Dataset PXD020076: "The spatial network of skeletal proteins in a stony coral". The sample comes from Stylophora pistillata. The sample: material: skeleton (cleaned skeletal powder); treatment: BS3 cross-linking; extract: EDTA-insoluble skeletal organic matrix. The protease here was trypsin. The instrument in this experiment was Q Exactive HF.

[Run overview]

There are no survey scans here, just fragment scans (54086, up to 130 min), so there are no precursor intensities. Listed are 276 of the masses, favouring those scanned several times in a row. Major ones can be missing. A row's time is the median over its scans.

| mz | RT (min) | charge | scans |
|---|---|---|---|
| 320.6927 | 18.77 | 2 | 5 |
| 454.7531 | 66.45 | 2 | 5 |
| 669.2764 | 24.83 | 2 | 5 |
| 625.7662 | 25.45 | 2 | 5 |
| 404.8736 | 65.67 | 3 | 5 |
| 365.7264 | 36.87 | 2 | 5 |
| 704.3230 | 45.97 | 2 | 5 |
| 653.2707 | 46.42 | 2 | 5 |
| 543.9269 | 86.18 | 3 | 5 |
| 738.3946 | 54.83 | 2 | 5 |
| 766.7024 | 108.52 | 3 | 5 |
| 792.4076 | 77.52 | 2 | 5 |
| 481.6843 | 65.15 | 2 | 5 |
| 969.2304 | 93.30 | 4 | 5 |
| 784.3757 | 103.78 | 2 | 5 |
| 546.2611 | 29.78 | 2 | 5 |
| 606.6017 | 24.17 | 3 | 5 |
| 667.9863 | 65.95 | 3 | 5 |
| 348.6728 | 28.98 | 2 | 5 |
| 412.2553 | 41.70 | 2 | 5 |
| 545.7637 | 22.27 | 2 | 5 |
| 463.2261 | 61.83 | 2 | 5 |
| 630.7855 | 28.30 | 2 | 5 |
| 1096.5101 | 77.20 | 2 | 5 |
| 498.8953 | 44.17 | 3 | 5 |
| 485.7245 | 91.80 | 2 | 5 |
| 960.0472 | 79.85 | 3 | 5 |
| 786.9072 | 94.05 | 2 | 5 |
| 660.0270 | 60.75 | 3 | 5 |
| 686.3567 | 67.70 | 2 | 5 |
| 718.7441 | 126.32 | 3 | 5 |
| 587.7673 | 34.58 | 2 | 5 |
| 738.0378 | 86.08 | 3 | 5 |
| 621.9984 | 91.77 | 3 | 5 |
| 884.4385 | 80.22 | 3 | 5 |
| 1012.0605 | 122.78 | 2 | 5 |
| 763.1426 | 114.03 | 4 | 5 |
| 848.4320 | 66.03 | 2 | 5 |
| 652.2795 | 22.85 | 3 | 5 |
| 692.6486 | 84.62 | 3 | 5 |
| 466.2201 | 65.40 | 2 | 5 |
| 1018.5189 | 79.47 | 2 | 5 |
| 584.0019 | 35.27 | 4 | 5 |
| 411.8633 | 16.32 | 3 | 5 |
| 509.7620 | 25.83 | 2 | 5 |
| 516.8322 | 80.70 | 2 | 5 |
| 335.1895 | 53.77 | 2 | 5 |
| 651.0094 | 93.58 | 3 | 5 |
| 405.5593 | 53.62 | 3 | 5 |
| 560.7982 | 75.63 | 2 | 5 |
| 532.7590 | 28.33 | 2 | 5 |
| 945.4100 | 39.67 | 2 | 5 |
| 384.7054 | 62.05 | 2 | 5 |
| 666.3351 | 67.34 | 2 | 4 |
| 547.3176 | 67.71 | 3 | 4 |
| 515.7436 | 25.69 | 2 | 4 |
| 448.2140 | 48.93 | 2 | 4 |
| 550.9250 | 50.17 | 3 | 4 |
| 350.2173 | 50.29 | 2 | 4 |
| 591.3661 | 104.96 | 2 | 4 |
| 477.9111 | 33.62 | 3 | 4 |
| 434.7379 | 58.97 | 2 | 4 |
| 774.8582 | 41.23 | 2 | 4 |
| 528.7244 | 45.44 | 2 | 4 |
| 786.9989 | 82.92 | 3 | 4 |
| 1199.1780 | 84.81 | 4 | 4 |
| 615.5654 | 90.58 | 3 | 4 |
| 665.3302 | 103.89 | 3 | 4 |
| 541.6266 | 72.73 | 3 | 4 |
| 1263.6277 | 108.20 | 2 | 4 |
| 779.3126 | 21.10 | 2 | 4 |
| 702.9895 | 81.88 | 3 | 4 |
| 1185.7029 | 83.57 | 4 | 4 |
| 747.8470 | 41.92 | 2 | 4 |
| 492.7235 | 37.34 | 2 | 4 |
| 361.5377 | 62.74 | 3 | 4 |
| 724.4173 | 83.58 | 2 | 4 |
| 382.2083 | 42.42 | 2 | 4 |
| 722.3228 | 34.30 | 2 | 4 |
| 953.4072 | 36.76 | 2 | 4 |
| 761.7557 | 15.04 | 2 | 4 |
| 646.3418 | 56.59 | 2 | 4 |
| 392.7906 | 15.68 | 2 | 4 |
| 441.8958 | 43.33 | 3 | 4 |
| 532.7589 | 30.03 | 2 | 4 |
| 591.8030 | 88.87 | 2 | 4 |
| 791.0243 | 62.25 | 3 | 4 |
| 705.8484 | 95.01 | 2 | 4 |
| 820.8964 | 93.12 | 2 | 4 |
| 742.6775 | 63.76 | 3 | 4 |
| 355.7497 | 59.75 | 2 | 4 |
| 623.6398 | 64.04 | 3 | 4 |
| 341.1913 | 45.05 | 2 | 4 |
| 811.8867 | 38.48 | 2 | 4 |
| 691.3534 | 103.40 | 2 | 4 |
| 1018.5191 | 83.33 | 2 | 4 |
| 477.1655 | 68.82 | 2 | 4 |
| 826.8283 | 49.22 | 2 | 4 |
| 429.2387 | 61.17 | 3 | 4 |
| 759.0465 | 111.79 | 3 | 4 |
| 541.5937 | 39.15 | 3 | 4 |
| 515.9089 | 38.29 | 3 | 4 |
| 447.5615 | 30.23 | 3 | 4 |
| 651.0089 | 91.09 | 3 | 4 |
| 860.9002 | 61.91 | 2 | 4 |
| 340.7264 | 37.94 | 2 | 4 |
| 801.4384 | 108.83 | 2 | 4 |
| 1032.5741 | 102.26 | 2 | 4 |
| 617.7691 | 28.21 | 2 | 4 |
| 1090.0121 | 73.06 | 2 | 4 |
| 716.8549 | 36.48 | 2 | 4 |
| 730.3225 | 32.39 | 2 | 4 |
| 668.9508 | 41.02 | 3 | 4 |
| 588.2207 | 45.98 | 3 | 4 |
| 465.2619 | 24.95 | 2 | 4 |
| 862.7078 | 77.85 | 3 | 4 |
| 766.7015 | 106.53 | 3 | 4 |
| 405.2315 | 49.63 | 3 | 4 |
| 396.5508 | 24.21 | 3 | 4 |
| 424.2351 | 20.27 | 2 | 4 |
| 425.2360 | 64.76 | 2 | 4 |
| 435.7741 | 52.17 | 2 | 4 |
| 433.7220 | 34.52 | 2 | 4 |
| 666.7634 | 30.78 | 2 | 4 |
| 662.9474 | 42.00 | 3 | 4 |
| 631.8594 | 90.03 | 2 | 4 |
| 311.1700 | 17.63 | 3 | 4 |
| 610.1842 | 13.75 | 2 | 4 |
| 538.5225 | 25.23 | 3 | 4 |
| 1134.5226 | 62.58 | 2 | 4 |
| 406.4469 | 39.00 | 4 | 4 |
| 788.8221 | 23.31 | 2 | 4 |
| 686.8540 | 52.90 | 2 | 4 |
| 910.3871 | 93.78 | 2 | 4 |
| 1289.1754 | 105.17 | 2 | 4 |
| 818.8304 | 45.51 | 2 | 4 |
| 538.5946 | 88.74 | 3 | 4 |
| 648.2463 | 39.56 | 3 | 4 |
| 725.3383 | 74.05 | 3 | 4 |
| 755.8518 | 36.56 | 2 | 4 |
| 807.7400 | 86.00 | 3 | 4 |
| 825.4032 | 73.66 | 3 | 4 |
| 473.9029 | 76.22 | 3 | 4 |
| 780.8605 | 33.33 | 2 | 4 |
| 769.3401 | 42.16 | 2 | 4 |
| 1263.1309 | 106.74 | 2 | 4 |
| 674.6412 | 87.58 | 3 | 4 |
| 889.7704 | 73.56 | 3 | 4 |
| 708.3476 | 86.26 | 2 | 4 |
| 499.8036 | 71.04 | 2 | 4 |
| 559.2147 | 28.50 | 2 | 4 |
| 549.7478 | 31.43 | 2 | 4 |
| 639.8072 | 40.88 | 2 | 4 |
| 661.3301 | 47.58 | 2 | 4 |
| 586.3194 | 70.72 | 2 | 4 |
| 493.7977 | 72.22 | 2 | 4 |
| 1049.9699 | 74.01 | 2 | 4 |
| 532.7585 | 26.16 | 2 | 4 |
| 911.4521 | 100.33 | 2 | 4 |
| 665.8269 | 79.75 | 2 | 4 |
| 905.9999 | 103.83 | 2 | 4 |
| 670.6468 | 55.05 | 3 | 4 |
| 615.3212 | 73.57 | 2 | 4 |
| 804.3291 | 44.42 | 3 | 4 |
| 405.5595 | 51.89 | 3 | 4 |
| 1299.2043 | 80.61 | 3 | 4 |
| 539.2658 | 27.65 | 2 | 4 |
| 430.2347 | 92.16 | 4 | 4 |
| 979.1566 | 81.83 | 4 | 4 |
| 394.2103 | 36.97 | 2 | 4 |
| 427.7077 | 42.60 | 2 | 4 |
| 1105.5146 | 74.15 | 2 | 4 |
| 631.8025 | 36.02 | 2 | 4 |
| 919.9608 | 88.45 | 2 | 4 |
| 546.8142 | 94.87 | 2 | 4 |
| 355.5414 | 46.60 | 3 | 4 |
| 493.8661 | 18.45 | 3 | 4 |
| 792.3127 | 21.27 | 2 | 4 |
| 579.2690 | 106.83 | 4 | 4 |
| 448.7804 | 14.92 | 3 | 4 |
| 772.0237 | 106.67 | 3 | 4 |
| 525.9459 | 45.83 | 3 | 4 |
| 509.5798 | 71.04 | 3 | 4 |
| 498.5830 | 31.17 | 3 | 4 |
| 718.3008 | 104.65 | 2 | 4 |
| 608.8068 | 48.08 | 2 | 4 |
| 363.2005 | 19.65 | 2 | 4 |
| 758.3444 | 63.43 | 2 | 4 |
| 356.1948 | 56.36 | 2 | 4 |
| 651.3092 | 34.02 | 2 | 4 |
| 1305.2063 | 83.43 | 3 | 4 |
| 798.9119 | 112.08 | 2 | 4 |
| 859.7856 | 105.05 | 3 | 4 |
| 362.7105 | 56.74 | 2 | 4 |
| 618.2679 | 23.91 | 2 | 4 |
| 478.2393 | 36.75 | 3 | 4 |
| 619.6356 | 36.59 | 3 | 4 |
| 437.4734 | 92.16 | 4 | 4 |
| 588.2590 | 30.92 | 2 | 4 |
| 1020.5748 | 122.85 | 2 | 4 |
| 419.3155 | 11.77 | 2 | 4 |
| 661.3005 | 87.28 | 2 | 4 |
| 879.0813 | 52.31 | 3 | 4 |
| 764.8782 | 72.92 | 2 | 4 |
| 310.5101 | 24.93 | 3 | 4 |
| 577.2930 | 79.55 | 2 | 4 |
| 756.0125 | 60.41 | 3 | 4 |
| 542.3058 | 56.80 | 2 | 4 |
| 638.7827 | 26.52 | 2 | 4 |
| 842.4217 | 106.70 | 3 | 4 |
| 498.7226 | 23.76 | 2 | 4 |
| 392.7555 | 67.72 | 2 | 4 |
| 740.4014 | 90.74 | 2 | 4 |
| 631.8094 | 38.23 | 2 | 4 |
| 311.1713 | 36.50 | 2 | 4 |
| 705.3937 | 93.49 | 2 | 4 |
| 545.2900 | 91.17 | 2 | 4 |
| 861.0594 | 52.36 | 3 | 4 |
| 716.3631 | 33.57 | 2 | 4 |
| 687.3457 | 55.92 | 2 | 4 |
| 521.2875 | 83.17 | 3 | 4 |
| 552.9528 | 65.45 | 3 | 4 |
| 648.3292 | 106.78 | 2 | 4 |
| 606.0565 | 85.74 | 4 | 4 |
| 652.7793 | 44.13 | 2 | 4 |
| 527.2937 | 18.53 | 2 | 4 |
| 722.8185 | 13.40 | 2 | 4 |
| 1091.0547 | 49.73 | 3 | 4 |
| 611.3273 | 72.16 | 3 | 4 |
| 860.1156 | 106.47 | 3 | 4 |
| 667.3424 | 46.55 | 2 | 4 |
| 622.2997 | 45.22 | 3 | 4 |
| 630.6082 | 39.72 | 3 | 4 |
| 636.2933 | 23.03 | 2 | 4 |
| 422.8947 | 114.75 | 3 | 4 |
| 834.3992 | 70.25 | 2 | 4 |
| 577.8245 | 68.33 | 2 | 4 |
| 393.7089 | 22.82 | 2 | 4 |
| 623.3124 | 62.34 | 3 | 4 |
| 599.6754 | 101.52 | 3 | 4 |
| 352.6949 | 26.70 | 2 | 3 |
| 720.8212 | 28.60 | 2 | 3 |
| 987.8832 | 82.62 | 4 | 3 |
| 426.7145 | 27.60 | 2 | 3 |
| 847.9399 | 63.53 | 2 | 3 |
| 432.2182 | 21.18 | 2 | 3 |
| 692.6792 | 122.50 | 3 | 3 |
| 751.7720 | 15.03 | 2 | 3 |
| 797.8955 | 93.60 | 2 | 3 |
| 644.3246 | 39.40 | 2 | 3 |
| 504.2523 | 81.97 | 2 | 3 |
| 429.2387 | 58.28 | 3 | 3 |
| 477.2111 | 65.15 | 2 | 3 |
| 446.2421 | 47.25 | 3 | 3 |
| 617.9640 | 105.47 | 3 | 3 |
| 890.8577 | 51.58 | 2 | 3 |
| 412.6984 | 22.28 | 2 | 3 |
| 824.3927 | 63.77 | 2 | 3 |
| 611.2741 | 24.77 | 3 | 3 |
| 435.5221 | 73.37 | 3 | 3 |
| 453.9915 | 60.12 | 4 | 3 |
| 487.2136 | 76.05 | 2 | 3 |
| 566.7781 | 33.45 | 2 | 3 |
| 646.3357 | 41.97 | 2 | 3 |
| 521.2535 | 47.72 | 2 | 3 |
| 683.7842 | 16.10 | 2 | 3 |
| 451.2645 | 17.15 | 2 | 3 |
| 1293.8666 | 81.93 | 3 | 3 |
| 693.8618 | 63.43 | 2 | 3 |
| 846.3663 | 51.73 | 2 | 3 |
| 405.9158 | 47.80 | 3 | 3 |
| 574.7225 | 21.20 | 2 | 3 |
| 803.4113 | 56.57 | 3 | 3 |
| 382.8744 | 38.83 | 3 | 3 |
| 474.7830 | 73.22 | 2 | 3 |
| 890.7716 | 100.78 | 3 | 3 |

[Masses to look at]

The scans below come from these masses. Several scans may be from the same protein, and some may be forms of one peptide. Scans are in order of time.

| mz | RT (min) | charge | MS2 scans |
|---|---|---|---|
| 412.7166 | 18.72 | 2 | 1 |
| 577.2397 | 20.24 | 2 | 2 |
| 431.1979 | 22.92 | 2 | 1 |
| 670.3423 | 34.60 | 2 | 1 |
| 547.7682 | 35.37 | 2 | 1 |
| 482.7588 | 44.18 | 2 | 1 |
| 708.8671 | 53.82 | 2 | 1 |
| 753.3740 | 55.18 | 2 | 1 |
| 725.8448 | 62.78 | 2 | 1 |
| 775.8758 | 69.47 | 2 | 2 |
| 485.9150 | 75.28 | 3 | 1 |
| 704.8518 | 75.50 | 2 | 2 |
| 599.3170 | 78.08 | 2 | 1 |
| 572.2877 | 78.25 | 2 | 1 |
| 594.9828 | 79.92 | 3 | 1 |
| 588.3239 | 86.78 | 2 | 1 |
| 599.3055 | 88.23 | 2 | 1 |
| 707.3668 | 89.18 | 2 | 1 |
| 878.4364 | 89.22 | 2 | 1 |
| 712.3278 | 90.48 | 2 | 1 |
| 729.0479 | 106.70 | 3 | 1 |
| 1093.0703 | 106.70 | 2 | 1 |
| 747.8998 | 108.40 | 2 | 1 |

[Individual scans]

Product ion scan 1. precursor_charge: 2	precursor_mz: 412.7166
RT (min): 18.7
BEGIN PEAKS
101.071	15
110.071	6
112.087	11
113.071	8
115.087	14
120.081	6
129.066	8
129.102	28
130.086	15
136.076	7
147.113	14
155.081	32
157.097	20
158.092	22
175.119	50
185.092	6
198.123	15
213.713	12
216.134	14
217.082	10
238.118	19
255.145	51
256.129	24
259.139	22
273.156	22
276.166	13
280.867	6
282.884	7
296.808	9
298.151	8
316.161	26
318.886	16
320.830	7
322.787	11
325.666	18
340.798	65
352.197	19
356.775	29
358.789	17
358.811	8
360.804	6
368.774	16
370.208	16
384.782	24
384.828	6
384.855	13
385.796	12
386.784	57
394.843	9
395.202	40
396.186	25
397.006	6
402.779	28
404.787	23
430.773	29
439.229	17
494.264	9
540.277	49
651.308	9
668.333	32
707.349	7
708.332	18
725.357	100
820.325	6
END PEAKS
Rank 1: VGQTYTR
Certainty: near certain, 99%
Source protein: MAM and LDL-receptor class A domain-containing protein 1 (MALRD1, A0A2B4S394)
Labelled peaks: 725.357 y6, 175.119 y1, 540.277 y4, 668.333 y5, 129.102 a2, 158.092 y1-NH3, 259.139 y2-NH3, 157.097 b2, 708.332 y6-NH3, 325.666 y5-H2O²⁺, 439.229 y3, 101.071 imm(Q), 276.166 y2, 112.087 imm(R-NH3), 651.308 y5-NH3, 136.076 imm(Y), 707.349 y6-H2O

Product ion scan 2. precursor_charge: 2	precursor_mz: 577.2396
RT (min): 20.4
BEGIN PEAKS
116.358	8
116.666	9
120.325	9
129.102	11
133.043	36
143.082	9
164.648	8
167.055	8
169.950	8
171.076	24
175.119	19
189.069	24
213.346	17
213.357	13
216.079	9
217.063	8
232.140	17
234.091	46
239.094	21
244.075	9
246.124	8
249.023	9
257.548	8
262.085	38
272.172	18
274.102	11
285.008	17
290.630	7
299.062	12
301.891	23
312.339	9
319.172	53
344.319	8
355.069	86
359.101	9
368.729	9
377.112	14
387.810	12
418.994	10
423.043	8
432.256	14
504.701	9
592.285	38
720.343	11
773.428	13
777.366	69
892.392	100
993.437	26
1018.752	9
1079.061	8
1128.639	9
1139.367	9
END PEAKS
Rank 1: C[+57.0215]TN[+0.9840]GQC[+57.0215]ISGR
Certainty: near certain, 99%
Source protein: MAM and LDL-receptor class A domain-containing protein 1 (MALRD1, A0A2B4S394)
Labelled peaks: 892.392 y8, 777.366 y7, 319.172 y3, 234.091 a2, 262.085 b2, 592.285 y5, 133.043 a1, 993.437 y9, 175.119 y1, 232.140 y2, 377.112 b3, 432.256 y4, 720.343 y6, 274.102 int. TN[+0.9840]G, 244.075 b2-H2O, 359.101 b3-H2O

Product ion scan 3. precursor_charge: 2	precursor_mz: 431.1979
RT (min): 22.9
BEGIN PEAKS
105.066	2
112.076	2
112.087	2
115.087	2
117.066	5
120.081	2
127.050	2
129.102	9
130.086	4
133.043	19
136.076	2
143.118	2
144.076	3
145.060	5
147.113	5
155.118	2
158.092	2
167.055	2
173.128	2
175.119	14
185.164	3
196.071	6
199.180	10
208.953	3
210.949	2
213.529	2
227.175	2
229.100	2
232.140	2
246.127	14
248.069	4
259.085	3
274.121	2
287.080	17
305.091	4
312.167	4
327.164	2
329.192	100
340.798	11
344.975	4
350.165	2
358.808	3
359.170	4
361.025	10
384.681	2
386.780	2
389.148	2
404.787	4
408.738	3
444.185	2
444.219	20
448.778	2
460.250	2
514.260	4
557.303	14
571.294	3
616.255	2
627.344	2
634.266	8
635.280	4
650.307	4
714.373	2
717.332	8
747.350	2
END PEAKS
Rank 1: GSC[+57.0215]IDPGR
Certainty: near certain, 99%
Source protein: MAM and LDL-receptor class A domain-containing protein 1 (MALRD1, A0A2B4S394)
Labelled peaks: 329.192 y3, 444.219 y4, 133.043 imm(C(cam)), 287.080 b3-H2O, 246.127 int. C[+57.0215]I-CO, 557.303 y5, 175.119 y1, 717.332 y6, 145.060 b2, 117.066 a2, 305.091 b3, 312.167 y3-NH3, 359.170 y6²⁺, 248.069 int. SC[+57.0215], 274.121 int. C[+57.0215]I, 112.087 imm(R-NH3), 127.050 b2-H2O, 389.148 int. C[+57.0215]ID, 158.092 y1-NH3, 232.140 y2, 350.165 y6-H2O²⁺

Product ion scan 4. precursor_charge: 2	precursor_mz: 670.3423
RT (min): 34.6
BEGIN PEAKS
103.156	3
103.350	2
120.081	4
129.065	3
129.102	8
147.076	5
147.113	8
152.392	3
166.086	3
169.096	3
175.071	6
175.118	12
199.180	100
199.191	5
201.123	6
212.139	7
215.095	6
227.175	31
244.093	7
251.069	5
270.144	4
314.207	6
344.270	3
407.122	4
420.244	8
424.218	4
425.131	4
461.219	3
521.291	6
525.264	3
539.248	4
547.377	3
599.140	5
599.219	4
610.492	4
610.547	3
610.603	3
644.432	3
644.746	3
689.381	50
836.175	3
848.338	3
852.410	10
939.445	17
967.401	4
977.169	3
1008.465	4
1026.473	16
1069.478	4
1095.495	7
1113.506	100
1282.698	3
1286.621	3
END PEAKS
Rank 1: LISSSM[+31.9898]PATTATK
Certainty: very likely, 90%
Source protein: MAM and LDL-receptor class A domain-containing protein 1 (MALRD1, A0A2B4S394)
Labelled peaks: 1113.506 y11, 199.180 a2, 689.381 y7, 227.175 b2, 939.445 y9, 1026.473 y10, 852.410 y8, 420.244 y4, 129.102 y1-H2O, 147.113 y1, 1095.495 y11-H2O, 175.071 int. SS, 314.207 b3, 521.291 y5, 201.123 int. IS, 147.076 int. SS-CO, 251.069 int. SM[+31.9898], 270.144 int. PAT, 1008.465 y10-H2O, 425.131 int. SSSM[+31.9898], 461.219 y9-H2O²⁺, 169.096 int. PA

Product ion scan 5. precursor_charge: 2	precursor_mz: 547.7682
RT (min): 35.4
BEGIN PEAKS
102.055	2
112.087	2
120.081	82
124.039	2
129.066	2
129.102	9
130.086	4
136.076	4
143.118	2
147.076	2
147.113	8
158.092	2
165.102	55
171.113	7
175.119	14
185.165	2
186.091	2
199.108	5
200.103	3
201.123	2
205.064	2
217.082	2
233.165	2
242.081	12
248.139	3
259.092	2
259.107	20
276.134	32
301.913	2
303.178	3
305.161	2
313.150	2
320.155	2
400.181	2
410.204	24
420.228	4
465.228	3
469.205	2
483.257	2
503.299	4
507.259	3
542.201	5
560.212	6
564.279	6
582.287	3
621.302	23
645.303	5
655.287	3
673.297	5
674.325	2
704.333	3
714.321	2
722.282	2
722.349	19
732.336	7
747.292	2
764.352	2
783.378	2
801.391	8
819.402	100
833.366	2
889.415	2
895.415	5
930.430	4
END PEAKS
Rank 1: FQPTGGSC[+57.0215]IK
Certainty: near certain, 99%
Source protein: MAM and LDL-receptor class A domain-containing protein 1 (MALRD1, A0A2B4S394)
Labelled peaks: 819.402 y8, 120.081 imm(F), 276.134 b2, 410.204 y8²⁺, 621.302 y6, 259.107 b2-NH3, 722.349 y7, 129.102 y1-H2O, 801.391 y8-H2O, 147.113 y1, 171.113 int. PT-CO, 560.212 int. PTGGSC[+57.0215], 564.279 y5, 199.108 int. PT, 420.228 y3, 130.086 y1-NH3, 248.139 a2, 465.228 y9-H2O²⁺, 704.333 y7-H2O, 507.259 y4, 400.181 int. PTGGS, 313.150 int. PTGG

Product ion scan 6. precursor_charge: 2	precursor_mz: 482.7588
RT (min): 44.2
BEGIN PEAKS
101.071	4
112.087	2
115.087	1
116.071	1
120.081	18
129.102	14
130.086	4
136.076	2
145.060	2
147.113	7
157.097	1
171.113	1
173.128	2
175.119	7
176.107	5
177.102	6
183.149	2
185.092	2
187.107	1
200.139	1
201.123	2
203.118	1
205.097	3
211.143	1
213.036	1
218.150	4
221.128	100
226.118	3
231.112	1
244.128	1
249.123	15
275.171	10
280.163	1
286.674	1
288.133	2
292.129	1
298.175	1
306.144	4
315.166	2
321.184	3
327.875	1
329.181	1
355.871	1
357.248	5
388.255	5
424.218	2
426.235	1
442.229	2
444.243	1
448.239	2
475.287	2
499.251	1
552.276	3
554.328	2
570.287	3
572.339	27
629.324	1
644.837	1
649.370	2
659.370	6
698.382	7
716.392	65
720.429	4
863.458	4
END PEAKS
Rank 1: TFGSPSLGAK
Certainty: near certain, 99%
Source protein: MAM and LDL-receptor class A domain-containing protein 1 (MALRD1, A0A2B4S394)
Labelled peaks: 221.128 a2, 716.392 y8, 572.339 y6, 120.081 imm(F), 249.123 b2, 129.102 y1-H2O, 275.171 y3, 698.382 y8-H2O, 147.113 y1, 659.370 y7, 177.102 int. FG-CO, 388.255 y4, 863.458 y9, 306.144 b3, 218.150 y2, 130.086 y1-NH3, 321.184 y7-H2O²⁺, 205.097 int. FG, 201.123 y2-NH3, 475.287 y5, 288.133 b3-H2O, 554.328 y6-H2O, 185.092 int. SP, 145.060 int. GS, 426.235 int. PSLGA, 280.163 int. PSL-H2O, 329.181 int. SLGA, 292.129 int. FGS, 286.674 y6²⁺, 157.097 int. SP-CO, 171.113 int. LG, 298.175 int. PSL, 200.139 y2-H2O, 231.112 b2-H2O

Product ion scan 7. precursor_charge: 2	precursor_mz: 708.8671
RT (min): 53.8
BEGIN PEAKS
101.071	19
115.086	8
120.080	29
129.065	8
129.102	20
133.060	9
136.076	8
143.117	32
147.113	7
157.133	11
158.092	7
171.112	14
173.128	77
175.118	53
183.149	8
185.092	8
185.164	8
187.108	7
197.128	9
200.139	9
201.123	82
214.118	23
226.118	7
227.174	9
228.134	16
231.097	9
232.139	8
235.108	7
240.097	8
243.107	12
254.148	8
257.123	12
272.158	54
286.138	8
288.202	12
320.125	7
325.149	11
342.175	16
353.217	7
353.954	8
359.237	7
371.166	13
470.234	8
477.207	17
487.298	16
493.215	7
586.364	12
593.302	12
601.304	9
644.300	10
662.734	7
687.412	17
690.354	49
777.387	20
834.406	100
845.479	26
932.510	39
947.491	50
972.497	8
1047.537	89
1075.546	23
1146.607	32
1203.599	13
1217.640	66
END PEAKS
Rank 1: VNQQLGSPVW[+31.9898]TR
Certainty: very likely, 85%
Source protein: MAM and LDL-receptor class A domain-containing protein 1 (MALRD1, A0A2B4S394)
Labelled peaks: 834.406 y7, 175.118 y1, 947.491 y8, 690.354 y5, 214.118 b2, 1075.546 y9, 777.387 y6, 101.071 imm(Q), 477.207 y3-NH3, 342.175 b3, 1203.599 y10, 371.166 int. NQQ, 593.302 y4, 325.149 b3-NH3, 470.234 b4, 158.092 y1-NH3

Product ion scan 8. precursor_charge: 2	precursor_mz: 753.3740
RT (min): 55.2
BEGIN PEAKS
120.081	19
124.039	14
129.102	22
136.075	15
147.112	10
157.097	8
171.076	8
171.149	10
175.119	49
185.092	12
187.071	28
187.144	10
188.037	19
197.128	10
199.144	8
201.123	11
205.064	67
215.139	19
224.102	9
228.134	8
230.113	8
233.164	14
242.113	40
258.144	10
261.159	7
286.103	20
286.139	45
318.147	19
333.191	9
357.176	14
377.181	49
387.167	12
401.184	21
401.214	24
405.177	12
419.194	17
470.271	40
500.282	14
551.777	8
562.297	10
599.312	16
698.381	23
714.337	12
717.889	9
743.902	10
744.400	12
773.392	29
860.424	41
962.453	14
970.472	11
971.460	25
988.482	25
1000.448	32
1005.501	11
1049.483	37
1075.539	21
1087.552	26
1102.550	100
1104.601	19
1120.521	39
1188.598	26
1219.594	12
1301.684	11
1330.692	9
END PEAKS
Rank 1: GM[+15.9949]ITVQSPNTQWK
Certainty: near certain, 99%
Source protein: MAM and LDL-receptor class A domain-containing protein 1 (MALRD1, A0A2B4S394)
Labelled peaks: 205.064 b2, 860.424 y7, 773.392 y6, 1188.598 y10, 1087.552 y9, 971.460 y8-NH3, 988.482 y8, 129.102 y1-H2O, 401.184 b4-H2O, 318.147 b3, 419.194 b4, 970.472 y8-H2O, 1301.684 y11, 147.112 y1, 562.297 y4, 333.191 y2

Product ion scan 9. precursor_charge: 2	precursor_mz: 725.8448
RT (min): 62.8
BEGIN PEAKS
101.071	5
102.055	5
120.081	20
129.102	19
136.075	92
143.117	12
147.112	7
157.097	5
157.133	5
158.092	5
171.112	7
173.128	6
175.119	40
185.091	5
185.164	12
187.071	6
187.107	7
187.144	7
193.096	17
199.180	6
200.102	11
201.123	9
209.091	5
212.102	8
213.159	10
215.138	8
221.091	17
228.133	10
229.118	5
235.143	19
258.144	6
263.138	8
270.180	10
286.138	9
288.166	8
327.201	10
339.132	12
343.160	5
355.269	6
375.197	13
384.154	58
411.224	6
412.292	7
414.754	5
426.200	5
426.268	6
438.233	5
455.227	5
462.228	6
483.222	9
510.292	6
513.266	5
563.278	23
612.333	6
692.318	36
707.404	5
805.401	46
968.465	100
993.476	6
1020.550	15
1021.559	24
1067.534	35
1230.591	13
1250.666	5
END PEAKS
Rank 1: GYYVYIETSSP[+15.9949]R
Certainty: very likely, 90%
Source protein: MAM and LDL-receptor class A domain-containing protein 1 (MALRD1, A0A2B4S394)
Labelled peaks: 968.465 y8, 136.075 imm(Y), 384.154 b3, 805.401 y7, 175.119 y1, 692.318 y6, 1067.534 y9, 563.278 y5, 235.143 int. YV-CO, 193.096 a2, 221.091 b2, 375.197 y3, 1230.591 y10, 483.222 b4, 288.166 y2, 263.138 int. YV, 462.228 y4, 102.055 imm(E), 158.092 y1-NH3, 426.200 int. YYV, 455.227 a4

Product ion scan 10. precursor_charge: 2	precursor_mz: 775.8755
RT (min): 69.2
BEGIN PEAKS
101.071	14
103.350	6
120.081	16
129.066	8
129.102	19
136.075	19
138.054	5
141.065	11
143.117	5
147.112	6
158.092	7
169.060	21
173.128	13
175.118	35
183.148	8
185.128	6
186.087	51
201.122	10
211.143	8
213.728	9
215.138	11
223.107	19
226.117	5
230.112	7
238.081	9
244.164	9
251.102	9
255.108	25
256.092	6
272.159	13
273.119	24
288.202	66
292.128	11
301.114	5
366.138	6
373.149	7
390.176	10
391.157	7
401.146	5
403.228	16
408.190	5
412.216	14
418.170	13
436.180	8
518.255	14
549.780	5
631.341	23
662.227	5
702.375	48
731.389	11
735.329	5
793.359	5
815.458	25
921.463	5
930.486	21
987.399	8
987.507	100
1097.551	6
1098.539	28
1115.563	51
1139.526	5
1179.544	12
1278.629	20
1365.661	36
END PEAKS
Rank 1: GQSYQGDIALDDIR
Certainty: near certain, 99%
Source protein: MAM and LDL-receptor class A domain-containing protein 1 (MALRD1, A0A2B4S394)
Labelled peaks: 987.507 y9, 288.202 y2, 1115.563 y10, 186.087 b2, 702.375 y6, 1365.661 y12, 175.118 y1, 1098.539 y10-NH3, 255.108 b3-H2O, 815.458 y7, 273.119 b3, 631.341 y5, 930.486 y8, 169.060 b2-NH3, 1278.629 y11, 136.075 imm(Y), 223.107 int. SY-CO, 403.228 y3, 518.255 y4, 101.071 imm(Q), 418.170 b4-H2O, 292.128 int. YQ, 251.102 int. SY, 436.180 b4, 158.092 a2, 185.128 int. IA, 256.092 b3-NH3, 1097.551 y10-H2O, 301.114 int. QGD

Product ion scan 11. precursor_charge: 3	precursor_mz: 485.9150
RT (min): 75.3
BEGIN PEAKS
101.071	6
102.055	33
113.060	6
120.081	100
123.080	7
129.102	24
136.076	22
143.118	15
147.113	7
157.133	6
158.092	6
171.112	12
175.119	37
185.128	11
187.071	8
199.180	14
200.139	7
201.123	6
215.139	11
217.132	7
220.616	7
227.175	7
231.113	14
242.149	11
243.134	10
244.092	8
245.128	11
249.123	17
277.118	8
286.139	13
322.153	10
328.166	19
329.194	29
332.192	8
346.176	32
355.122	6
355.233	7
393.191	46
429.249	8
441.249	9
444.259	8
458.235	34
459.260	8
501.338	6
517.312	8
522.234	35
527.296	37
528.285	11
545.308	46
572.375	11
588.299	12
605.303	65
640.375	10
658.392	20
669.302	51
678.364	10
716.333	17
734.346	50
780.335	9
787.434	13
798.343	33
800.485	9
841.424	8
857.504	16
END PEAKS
Rank 1: KAPFTIEFEAM[+15.9949]R
Certainty: near certain, 99%
Source protein: MAM and LDL-receptor class A domain-containing protein 1 (MALRD1, A0A2B4S394)
Labelled peaks: 120.081 imm(F), 605.303 y5-CH4SO, 669.302 y5, 734.346 y6-CH4SO, 393.191 y3, 545.308 b5, 175.119 y1, 527.296 b5-H2O, 522.234 y4, 458.235 y4-CH4SO, 102.055 imm(E), 798.343 y6, 346.176 int. PFT, 329.194 y3-CH4SO, 658.392 b6, 328.166 int. PFT-H2O, 249.123 int. FT, 231.113 int. FT-H2O, 787.434 b7, 588.299 int. PFTIE, 215.139 int. TI, 245.128 int. PF, 528.285 b5-NH3, 243.134 int. IE, 322.153 y2, 640.375 b6-H2O, 780.335 y6-H2O, 459.260 int. PFTI, 277.118 int. EF, 517.312 a5, 444.259 b4, 200.139 b2, 217.132 int. PF-CO, 158.092 y1-NH3

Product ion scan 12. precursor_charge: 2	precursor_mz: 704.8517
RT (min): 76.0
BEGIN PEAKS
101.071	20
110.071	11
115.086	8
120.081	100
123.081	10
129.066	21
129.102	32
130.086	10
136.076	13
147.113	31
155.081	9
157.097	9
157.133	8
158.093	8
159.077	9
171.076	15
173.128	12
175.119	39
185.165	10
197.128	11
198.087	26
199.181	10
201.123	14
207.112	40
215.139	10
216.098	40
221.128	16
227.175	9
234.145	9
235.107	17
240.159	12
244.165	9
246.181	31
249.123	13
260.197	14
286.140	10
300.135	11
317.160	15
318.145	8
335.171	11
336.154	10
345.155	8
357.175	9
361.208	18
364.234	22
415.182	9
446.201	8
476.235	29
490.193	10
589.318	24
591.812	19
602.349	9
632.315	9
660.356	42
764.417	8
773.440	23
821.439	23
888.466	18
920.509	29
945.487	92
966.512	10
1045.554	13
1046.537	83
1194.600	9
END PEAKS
Rank 1: GASFTGDIAIDDVK
Certainty: near certain, 99%
Source protein: MAM and LDL-receptor class A domain-containing protein 1 (MALRD1, A0A2B4S394)
Labelled peaks: 120.081 imm(F), 945.487 y9, 1046.537 y10, 660.356 y6, 207.112 int. SF-CO, 216.098 b3, 129.102 y1-H2O, 147.113 y1, 246.181 y2, 476.235 y4, 198.087 b3-H2O, 589.318 y5, 773.440 y7, 129.066 b2, 101.071 a2, 361.208 y3, 888.466 y8, 235.107 int. SF, 221.128 int. FT-CO, 249.123 int. FT, 286.140 int. GDI, 130.086 y1-NH3, 336.154 int. SFT, 159.077 int. AS, 415.182 int. AIDD, 357.175 int. GDIA, 318.145 int. SFT-H2O, 345.155 b4-H2O, 446.201 b5-H2O

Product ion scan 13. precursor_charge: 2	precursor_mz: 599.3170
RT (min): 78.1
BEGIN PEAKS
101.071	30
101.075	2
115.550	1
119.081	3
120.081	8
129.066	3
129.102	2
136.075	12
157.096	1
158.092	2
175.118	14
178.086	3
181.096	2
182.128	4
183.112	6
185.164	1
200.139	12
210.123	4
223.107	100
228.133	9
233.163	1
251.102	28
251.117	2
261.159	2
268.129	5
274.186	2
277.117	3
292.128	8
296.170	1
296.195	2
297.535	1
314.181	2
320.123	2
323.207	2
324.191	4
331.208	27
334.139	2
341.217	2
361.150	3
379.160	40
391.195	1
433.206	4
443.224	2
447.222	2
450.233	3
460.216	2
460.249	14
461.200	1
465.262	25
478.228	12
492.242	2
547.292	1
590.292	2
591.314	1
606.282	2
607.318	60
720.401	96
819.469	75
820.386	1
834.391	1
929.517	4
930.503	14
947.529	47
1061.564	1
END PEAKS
Rank 1: SYQVVFEAVR
Certainty: near certain, 99%
Source protein: MAM and LDL-receptor class A domain-containing protein 1 (MALRD1, A0A2B4S394)
Labelled peaks: 223.107 a2, 720.401 y6, 819.469 y7, 947.529 y8, 379.160 b3, 101.071 imm(Q), 251.102 b2, 465.262 y8-H2O²⁺, 175.118 y1, 930.503 y8-NH3, 478.228 b4, 136.075 imm(Y), 200.139 int. QV-CO, 228.133 int. QV, 292.128 int. YQ, 120.081 imm(F), 929.517 y8-H2O, 277.117 int. FE, 450.233 a4, 361.150 b3-H2O, 460.216 b4-H2O, 274.186 y2, 447.222 int. VFEA, 158.092 y1-NH3, 461.200 b4-NH3, 391.195 int. YQV

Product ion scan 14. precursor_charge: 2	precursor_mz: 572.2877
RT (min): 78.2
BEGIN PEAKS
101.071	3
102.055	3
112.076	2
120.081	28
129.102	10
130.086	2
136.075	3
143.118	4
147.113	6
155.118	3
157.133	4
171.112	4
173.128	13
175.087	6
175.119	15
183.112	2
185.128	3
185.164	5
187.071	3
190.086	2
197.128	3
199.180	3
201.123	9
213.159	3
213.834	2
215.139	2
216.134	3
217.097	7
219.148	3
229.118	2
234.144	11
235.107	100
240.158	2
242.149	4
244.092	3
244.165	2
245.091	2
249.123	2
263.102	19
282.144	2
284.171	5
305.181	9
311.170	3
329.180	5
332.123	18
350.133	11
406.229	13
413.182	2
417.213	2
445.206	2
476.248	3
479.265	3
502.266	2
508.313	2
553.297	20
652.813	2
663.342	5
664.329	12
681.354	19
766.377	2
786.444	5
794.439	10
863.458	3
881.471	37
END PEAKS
Rank 1: DFSLQFTASK
Certainty: near certain, 99%
Source protein: MAM and LDL-receptor class A domain-containing protein 1 (MALRD1, A0A2B4S394)
Labelled peaks: 235.107 a2, 881.471 y8, 120.081 imm(F), 553.297 y5, 263.102 b2, 681.354 y6, 332.123 b3-H2O, 406.229 y4, 173.128 int. SL-CO, 664.329 y6-NH3, 350.133 b3, 234.144 y2, 794.439 y7, 129.102 y1-H2O, 305.181 y3, 201.123 int. SL, 147.113 y1, 663.342 y6-H2O, 329.180 int. SLQ, 242.149 int. LQ, 216.134 y2-H2O, 863.458 y8-H2O, 101.071 imm(Q), 311.170 int. SLQ-H2O, 476.248 int. FSLQ, 445.206 b4-H2O, 183.112 int. SL-H2O, 249.123 int. FT, 245.091 b2-H2O, 130.086 y1-NH3

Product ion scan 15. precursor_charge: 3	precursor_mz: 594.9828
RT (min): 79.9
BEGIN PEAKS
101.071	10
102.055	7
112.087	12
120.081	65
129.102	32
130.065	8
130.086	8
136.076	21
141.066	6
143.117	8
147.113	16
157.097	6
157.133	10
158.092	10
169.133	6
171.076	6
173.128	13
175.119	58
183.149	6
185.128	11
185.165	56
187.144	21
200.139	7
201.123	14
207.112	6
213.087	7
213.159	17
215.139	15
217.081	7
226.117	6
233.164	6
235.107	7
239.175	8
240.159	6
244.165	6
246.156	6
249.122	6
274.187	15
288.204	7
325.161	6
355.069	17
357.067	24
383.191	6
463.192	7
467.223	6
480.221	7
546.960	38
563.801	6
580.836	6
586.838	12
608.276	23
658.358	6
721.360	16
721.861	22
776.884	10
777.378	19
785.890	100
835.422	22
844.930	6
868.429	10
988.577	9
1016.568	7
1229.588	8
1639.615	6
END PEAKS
Rank 1: LVQGRPTYFLQW[+31.9898]SR
Certainty: very likely, 90%
Source protein: MAM and LDL-receptor class A domain-containing protein 1 (MALRD1, A0A2B4S394)
Labelled peaks: 785.890 y12²⁺, 120.081 imm(F), 175.119 y1, 185.165 a2, 608.276 y4, 835.422 y13²⁺, 721.861 y11²⁺, 136.076 imm(Y), 777.378 y12-NH3²⁺, 213.159 b2, 721.360 y5, 112.087 imm(R-NH3), 158.092 y1-NH3, 101.071 imm(Q), 776.884 y12-H2O²⁺, 868.429 y6, 1229.588 y9, 463.192 y3-NH3, 480.221 y3

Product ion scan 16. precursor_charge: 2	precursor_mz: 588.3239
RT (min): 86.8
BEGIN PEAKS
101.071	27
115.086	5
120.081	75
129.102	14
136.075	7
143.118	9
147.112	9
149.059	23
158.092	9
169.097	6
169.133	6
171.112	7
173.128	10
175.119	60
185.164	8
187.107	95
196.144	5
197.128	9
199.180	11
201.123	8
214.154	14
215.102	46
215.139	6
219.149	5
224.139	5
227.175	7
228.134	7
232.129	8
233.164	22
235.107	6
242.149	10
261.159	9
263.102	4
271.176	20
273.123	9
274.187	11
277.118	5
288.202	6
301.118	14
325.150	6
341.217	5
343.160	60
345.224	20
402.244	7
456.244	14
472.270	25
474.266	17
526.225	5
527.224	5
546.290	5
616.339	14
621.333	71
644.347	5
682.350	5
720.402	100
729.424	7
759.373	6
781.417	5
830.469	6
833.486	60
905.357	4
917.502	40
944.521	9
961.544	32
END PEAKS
Rank 1: DVQIVFEAVR
Certainty: near certain, 99%
Source protein: MAM and LDL-receptor class A domain-containing protein 1 (MALRD1, A0A2B4S394)
Labelled peaks: 720.402 y6, 187.107 a2, 120.081 imm(F), 621.333 y5, 175.119 y1, 833.486 y7, 343.160 b3, 215.102 b2, 961.544 y8, 101.071 imm(Q), 472.270 y8-H2O²⁺, 345.224 y3, 474.266 y4, 214.154 int. QI-CO, 456.244 b4, 274.187 y2, 242.149 int. QI, 944.521 y8-NH3, 158.092 y1-NH3, 143.118 int. AV-CO, 228.134 int. VQ, 171.112 int. AV, 325.150 b3-H2O, 277.118 int. FE, 341.217 int. VQI

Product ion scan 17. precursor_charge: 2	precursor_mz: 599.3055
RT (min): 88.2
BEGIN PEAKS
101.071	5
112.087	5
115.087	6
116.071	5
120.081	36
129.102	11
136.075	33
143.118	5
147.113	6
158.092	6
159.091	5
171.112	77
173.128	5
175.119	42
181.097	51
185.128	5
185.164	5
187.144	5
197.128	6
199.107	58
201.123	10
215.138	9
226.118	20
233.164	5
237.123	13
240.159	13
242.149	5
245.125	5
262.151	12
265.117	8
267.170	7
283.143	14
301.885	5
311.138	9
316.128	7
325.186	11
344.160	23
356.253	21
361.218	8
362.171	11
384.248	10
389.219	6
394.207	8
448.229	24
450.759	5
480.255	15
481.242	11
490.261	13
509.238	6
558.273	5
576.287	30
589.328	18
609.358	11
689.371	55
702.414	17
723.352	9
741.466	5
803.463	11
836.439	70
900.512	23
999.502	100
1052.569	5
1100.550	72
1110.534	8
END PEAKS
Rank 1: PTYFLQWSR
Certainty: near certain, 99%
Source protein: MAM and LDL-receptor class A domain-containing protein 1 (MALRD1, A0A2B4S394)
Labelled peaks: 999.502 y7, 171.112 a2, 1100.550 y8, 836.439 y6, 199.107 b2, 689.371 y5, 181.097 b2-H2O, 175.119 y1, 120.081 imm(F), 136.075 imm(Y), 576.287 y4, 448.229 y3, 344.160 b3-H2O, 283.143 int. YF-CO, 237.123 int. TY-CO, 262.151 y2, 362.171 b3, 481.242 a4, 311.138 int. YF, 265.117 int. TY, 509.238 b4, 158.092 y1-NH3, 389.219 int. FLQ, 245.125 y2-NH3, 112.087 imm(R-NH3), 242.149 int. LQ, 159.091 imm(W), 558.273 y4-H2O, 101.071 imm(Q)

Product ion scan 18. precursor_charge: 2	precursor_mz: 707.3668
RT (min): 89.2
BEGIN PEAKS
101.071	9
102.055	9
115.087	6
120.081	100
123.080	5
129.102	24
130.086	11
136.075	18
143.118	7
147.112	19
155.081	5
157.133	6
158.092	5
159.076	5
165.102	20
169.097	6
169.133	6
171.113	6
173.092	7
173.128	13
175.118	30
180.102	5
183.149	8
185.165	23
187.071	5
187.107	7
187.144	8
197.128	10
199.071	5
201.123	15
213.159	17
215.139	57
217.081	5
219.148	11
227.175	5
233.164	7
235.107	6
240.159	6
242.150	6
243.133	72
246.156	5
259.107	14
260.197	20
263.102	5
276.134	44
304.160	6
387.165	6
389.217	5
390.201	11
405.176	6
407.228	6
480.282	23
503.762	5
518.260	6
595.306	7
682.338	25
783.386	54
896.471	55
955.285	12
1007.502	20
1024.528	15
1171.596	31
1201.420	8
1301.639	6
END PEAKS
Rank 1: LEFQLTSDGYLK
Certainty: near certain, 99%
Source protein: MAM and LDL-receptor class A domain-containing protein 1 (MALRD1, A0A2B4S394)
Labelled peaks: 120.081 imm(F), 243.133 b2, 215.139 a2, 896.471 y8, 783.386 y7, 276.134 int. FQ, 1171.596 y10, 682.338 y6, 129.102 y1-H2O, 480.282 y4, 1007.502 y9-NH3, 260.197 y2, 147.112 y1, 136.075 imm(Y), 1024.528 y9, 130.086 y1-NH3, 390.201 b3, 101.071 imm(Q), 102.055 imm(E), 595.306 y5, 387.165 int. EFQ-H2O, 518.260 b4, 242.150 int. QL, 405.176 int. EFQ, 503.762 y9-H2O²⁺, 389.217 int. FQL

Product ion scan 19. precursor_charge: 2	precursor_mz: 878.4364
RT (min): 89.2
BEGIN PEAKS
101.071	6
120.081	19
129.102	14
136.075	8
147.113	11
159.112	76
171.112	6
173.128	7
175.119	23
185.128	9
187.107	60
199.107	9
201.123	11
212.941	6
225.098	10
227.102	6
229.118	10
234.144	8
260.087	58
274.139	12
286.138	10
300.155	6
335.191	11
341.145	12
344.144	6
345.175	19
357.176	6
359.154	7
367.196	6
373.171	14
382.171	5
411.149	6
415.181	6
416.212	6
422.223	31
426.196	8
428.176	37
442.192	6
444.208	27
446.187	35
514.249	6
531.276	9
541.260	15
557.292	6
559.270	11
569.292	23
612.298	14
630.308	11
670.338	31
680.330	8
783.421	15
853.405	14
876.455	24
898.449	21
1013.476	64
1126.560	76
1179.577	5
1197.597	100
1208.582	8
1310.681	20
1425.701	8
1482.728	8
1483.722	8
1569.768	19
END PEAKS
Rank 1: SVSGDIAIDDITFSTSK
Certainty: near certain, 99%
Source protein: MAM and LDL-receptor class A domain-containing protein 1 (MALRD1, A0A2B4S394)
Labelled peaks: 1197.597 y11, 159.112 a2, 1126.560 y10, 1013.476 y9, 187.107 b2, 260.087 int. SGD, 428.176 b5-H2O, 446.187 b5, 670.338 y6, 422.223 y4, 569.292 y5, 898.449 y8, 1310.681 y12, 1569.768 y15, 120.081 imm(F), 541.260 b6-H2O, 783.421 y7, 612.298 b7-H2O, 129.102 y1-H2O, 373.171 int. SGDI, 274.139 b3, 201.123 int. DI-CO, 335.191 y3, 147.113 y1, 630.308 b7, 559.270 b6, 229.118 int. DI, 286.138 int. GDI, 531.276 a6, 185.128 int. IA, 1425.701 y13, 1483.722 y14 13C, 1482.728 y14, 234.144 y2, 359.154 int. VSGD, 415.181 int. AIDD, 300.155 int. DIA, 357.176 int. GDIA, 344.144 int. IDD, 1179.577 y11-H2O

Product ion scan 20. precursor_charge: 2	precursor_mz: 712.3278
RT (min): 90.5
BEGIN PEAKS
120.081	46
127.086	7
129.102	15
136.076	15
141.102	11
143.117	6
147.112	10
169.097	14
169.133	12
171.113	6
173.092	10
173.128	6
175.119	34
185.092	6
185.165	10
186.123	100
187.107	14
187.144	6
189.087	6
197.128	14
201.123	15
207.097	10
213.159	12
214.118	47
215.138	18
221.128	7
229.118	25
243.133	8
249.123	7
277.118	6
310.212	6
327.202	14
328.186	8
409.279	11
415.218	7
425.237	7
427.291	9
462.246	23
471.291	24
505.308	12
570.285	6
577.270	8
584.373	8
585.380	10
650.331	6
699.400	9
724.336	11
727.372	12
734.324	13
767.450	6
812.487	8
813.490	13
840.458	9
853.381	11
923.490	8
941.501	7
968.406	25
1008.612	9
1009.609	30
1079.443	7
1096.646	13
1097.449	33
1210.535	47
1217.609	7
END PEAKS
Rank 1: NVLEDEFDWTR
Certainty: near certain, 99%
Source protein: MAM and LDL-receptor class A domain-containing protein 1 (MALRD1, A0A2B4S394)
Labelled peaks: 186.123 a2, 1210.535 y9, 214.118 b2, 120.081 imm(F), 175.119 y1, 1097.449 y8, 968.406 y7, 462.246 y3, 215.138 int. LE-CO, 327.202 b3, 213.159 int. VL, 724.336 y5, 853.381 y6, 185.165 int. VL-CO, 243.133 int. LE, 577.270 y4, 249.123 int. EF-CO, 1079.443 y8-H2O, 277.118 int. EF

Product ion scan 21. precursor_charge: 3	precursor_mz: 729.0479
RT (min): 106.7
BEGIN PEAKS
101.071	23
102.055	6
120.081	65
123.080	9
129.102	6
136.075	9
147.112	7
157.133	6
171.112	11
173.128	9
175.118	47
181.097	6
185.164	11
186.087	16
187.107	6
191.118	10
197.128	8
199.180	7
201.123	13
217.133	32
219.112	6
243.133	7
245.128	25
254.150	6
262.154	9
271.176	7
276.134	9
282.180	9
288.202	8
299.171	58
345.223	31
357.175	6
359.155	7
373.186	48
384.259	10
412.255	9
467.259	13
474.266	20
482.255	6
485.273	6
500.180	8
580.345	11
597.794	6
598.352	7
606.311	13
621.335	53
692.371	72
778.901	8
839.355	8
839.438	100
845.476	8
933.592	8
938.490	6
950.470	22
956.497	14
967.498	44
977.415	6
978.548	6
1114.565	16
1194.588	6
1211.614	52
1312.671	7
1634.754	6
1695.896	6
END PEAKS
Rank 1: IGQISVTSSTPFQFAFEGIR
Certainty: near certain, 99%
Source protein: MAM and LDL-receptor class A domain-containing protein 1 (MALRD1, A0A2B4S394)
Labelled peaks: 839.438 y7, 692.371 y6, 120.081 imm(F), 299.171 b3, 621.335 y5, 1211.614 y10, 373.186 int. PFQ, 175.118 y1, 967.498 y8, 217.133 int. PF-CO, 345.223 y3, 245.128 int. PF, 101.071 imm(Q), 950.470 y8-NH3, 474.266 y4, 186.087 int. GQ, 1114.565 y9, 956.497 b10-H2O, 606.311 y10²⁺, 201.123 int. IS, 171.112 b2, 580.345 b6-H2O, 384.259 a4, 191.118 int. FA-CO, 412.255 b4, 173.128 int. IS-CO, 276.134 int. FQ, 288.202 y2, 598.352 b6, 271.176 a3, 1312.671 y11, 219.112 int. FA, 1194.588 y10-NH3, 597.794 y10-NH3²⁺, 102.055 imm(E), 482.255 b5-NH3, 187.107 int. SV

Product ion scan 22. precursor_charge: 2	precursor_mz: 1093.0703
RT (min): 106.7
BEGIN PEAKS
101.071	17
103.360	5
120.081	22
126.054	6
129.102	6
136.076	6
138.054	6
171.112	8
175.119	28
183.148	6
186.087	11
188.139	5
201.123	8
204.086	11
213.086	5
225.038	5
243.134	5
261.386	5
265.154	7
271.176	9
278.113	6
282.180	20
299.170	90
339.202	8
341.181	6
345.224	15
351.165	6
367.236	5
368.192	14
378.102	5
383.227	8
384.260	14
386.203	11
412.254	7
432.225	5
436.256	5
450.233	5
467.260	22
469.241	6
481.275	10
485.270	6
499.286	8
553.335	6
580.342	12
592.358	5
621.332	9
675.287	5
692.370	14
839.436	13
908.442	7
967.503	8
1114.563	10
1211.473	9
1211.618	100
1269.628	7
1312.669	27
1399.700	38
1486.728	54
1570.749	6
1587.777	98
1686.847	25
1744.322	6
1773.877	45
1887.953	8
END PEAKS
Same neutral mass as scan 21, at another charge and at about the same time. Shared peaks include scan 21's y3, y5, y6, y7, y8, y9, y10 and y11.
Rank 1: IGQISVTSSTPFQFAFEGIR
Certainty: near certain, 99%
Source protein: MAM and LDL-receptor class A domain-containing protein 1 (MALRD1, A0A2B4S394)
Labelled peaks: 1211.618 y10, 1587.777 y14, 299.170 b3, 1486.728 y13, 1773.877 y16, 1399.700 y12, 175.119 y1, 1312.669 y11, 1686.847 y15, 120.081 imm(F), 101.071 imm(Q), 345.224 y3, 692.370 y6, 384.260 a4, 839.436 y7, 580.342 b6-H2O, 186.087 int. GQ, 386.203 int. GQIS, 1114.563 y9, 481.275 b5-H2O, 271.176 a3, 621.332 y5, 967.503 y8, 499.286 b5, 201.123 int. IS, 171.112 b2, 412.254 b4, 1570.749 y14-NH3

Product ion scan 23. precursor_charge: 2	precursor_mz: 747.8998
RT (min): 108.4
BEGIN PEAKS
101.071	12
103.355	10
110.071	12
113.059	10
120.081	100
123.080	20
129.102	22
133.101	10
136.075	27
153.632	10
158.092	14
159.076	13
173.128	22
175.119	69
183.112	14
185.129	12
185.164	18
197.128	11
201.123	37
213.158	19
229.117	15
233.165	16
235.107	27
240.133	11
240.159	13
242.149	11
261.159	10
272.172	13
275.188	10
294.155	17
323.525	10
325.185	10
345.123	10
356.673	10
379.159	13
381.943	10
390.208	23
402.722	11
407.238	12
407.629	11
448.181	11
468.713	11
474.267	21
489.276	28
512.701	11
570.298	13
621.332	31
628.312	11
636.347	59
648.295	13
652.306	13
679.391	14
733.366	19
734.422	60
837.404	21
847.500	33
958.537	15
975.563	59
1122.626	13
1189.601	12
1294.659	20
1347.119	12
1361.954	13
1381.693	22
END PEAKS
Rank 1: ISGDFQILFEGIR
Certainty: near certain, 99%
Source protein: MAM and LDL-receptor class A domain-containing protein 1 (MALRD1, A0A2B4S394)
Labelled peaks: 120.081 imm(F), 175.119 y1, 734.422 y6, 975.563 y8, 201.123 b2, 847.500 y7, 621.332 y5, 1381.693 y12, 173.128 a2, 474.267 y4, 1294.659 y11, 233.165 int. LF-CO, 958.537 y8-NH3, 183.112 b2-H2O, 158.092 y1-NH3, 1122.626 y9, 648.295 b6, 101.071 imm(Q), 1189.601 b11-H2O, 242.149 int. QI, 448.181 int. GDFQ, 240.133 b3-H2O, 261.159 int. LF

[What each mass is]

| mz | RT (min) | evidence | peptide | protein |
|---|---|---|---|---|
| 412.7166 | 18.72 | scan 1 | VGQTYTR | MALRD1 |
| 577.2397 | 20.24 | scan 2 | C[+57.0215]TN[+0.9840]GQC[+57.0215]ISGR | MALRD1 |
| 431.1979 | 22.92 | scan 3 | GSC[+57.0215]IDPGR | MALRD1 |
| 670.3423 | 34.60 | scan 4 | LISSSM[+31.9898]PATTATK | MALRD1 |
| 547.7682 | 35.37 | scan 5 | FQPTGGSC[+57.0215]IK | MALRD1 |
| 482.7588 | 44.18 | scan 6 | TFGSPSLGAK | MALRD1 |
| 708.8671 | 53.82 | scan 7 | VNQQLGSPVW[+31.9898]TR | MALRD1 |
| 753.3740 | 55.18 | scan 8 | GM[+15.9949]ITVQSPNTQWK | MALRD1 |
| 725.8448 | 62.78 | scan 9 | GYYVYIETSSP[+15.9949]R | MALRD1 |
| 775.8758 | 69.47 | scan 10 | GQSYQGDIALDDIR | MALRD1 |
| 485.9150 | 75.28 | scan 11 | KAPFTIEFEAM[+15.9949]R | MALRD1 |
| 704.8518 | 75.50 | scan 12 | GASFTGDIAIDDVK | MALRD1 |
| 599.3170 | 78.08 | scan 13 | SYQVVFEAVR | MALRD1 |
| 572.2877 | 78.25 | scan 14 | DFSLQFTASK | MALRD1 |
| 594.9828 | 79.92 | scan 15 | LVQGRPTYFLQW[+31.9898]SR | MALRD1 |
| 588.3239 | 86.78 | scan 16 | DVQIVFEAVR | MALRD1 |
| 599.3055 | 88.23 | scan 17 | PTYFLQWSR | MALRD1 |
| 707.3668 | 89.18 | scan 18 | LEFQLTSDGYLK | MALRD1 |
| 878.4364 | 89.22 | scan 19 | SVSGDIAIDDITFSTSK | MALRD1 |
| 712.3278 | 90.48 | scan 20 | NVLEDEFDWTR | MALRD1 |
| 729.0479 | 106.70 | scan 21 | IGQISVTSSTPFQFAFEGIR | MALRD1 |
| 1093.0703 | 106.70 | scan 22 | IGQISVTSSTPFQFAFEGIR | MALRD1 |
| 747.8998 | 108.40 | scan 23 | ISGDFQILFEGIR | MALRD1 |

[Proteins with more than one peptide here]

- Scans 1, 2, 3, 4, 5, 6, 7, 8, 9, 10, 11, 12, 13, 14, 15, 16, 17, 18, 19, 20, 21, 22 and 23: 22 peptides of MAM and LDL-receptor class A domain-containing protein 1 (MALRD1, A0A2B4S394). These scans cover residues 757-769, 1309-1320, 1758-1767, 2144-2157, 2502-2513, 2613-2624, 2774-2784, 3211-3220, 3387-3400, 4042-4051, 4054-4070, 4356-4365, 4386-4398, 4825-4858, 4991-5003, 5513-5519, 5590-5597, 5972-5981, 6236-6245 and 6791-6802 of its 9565 residues.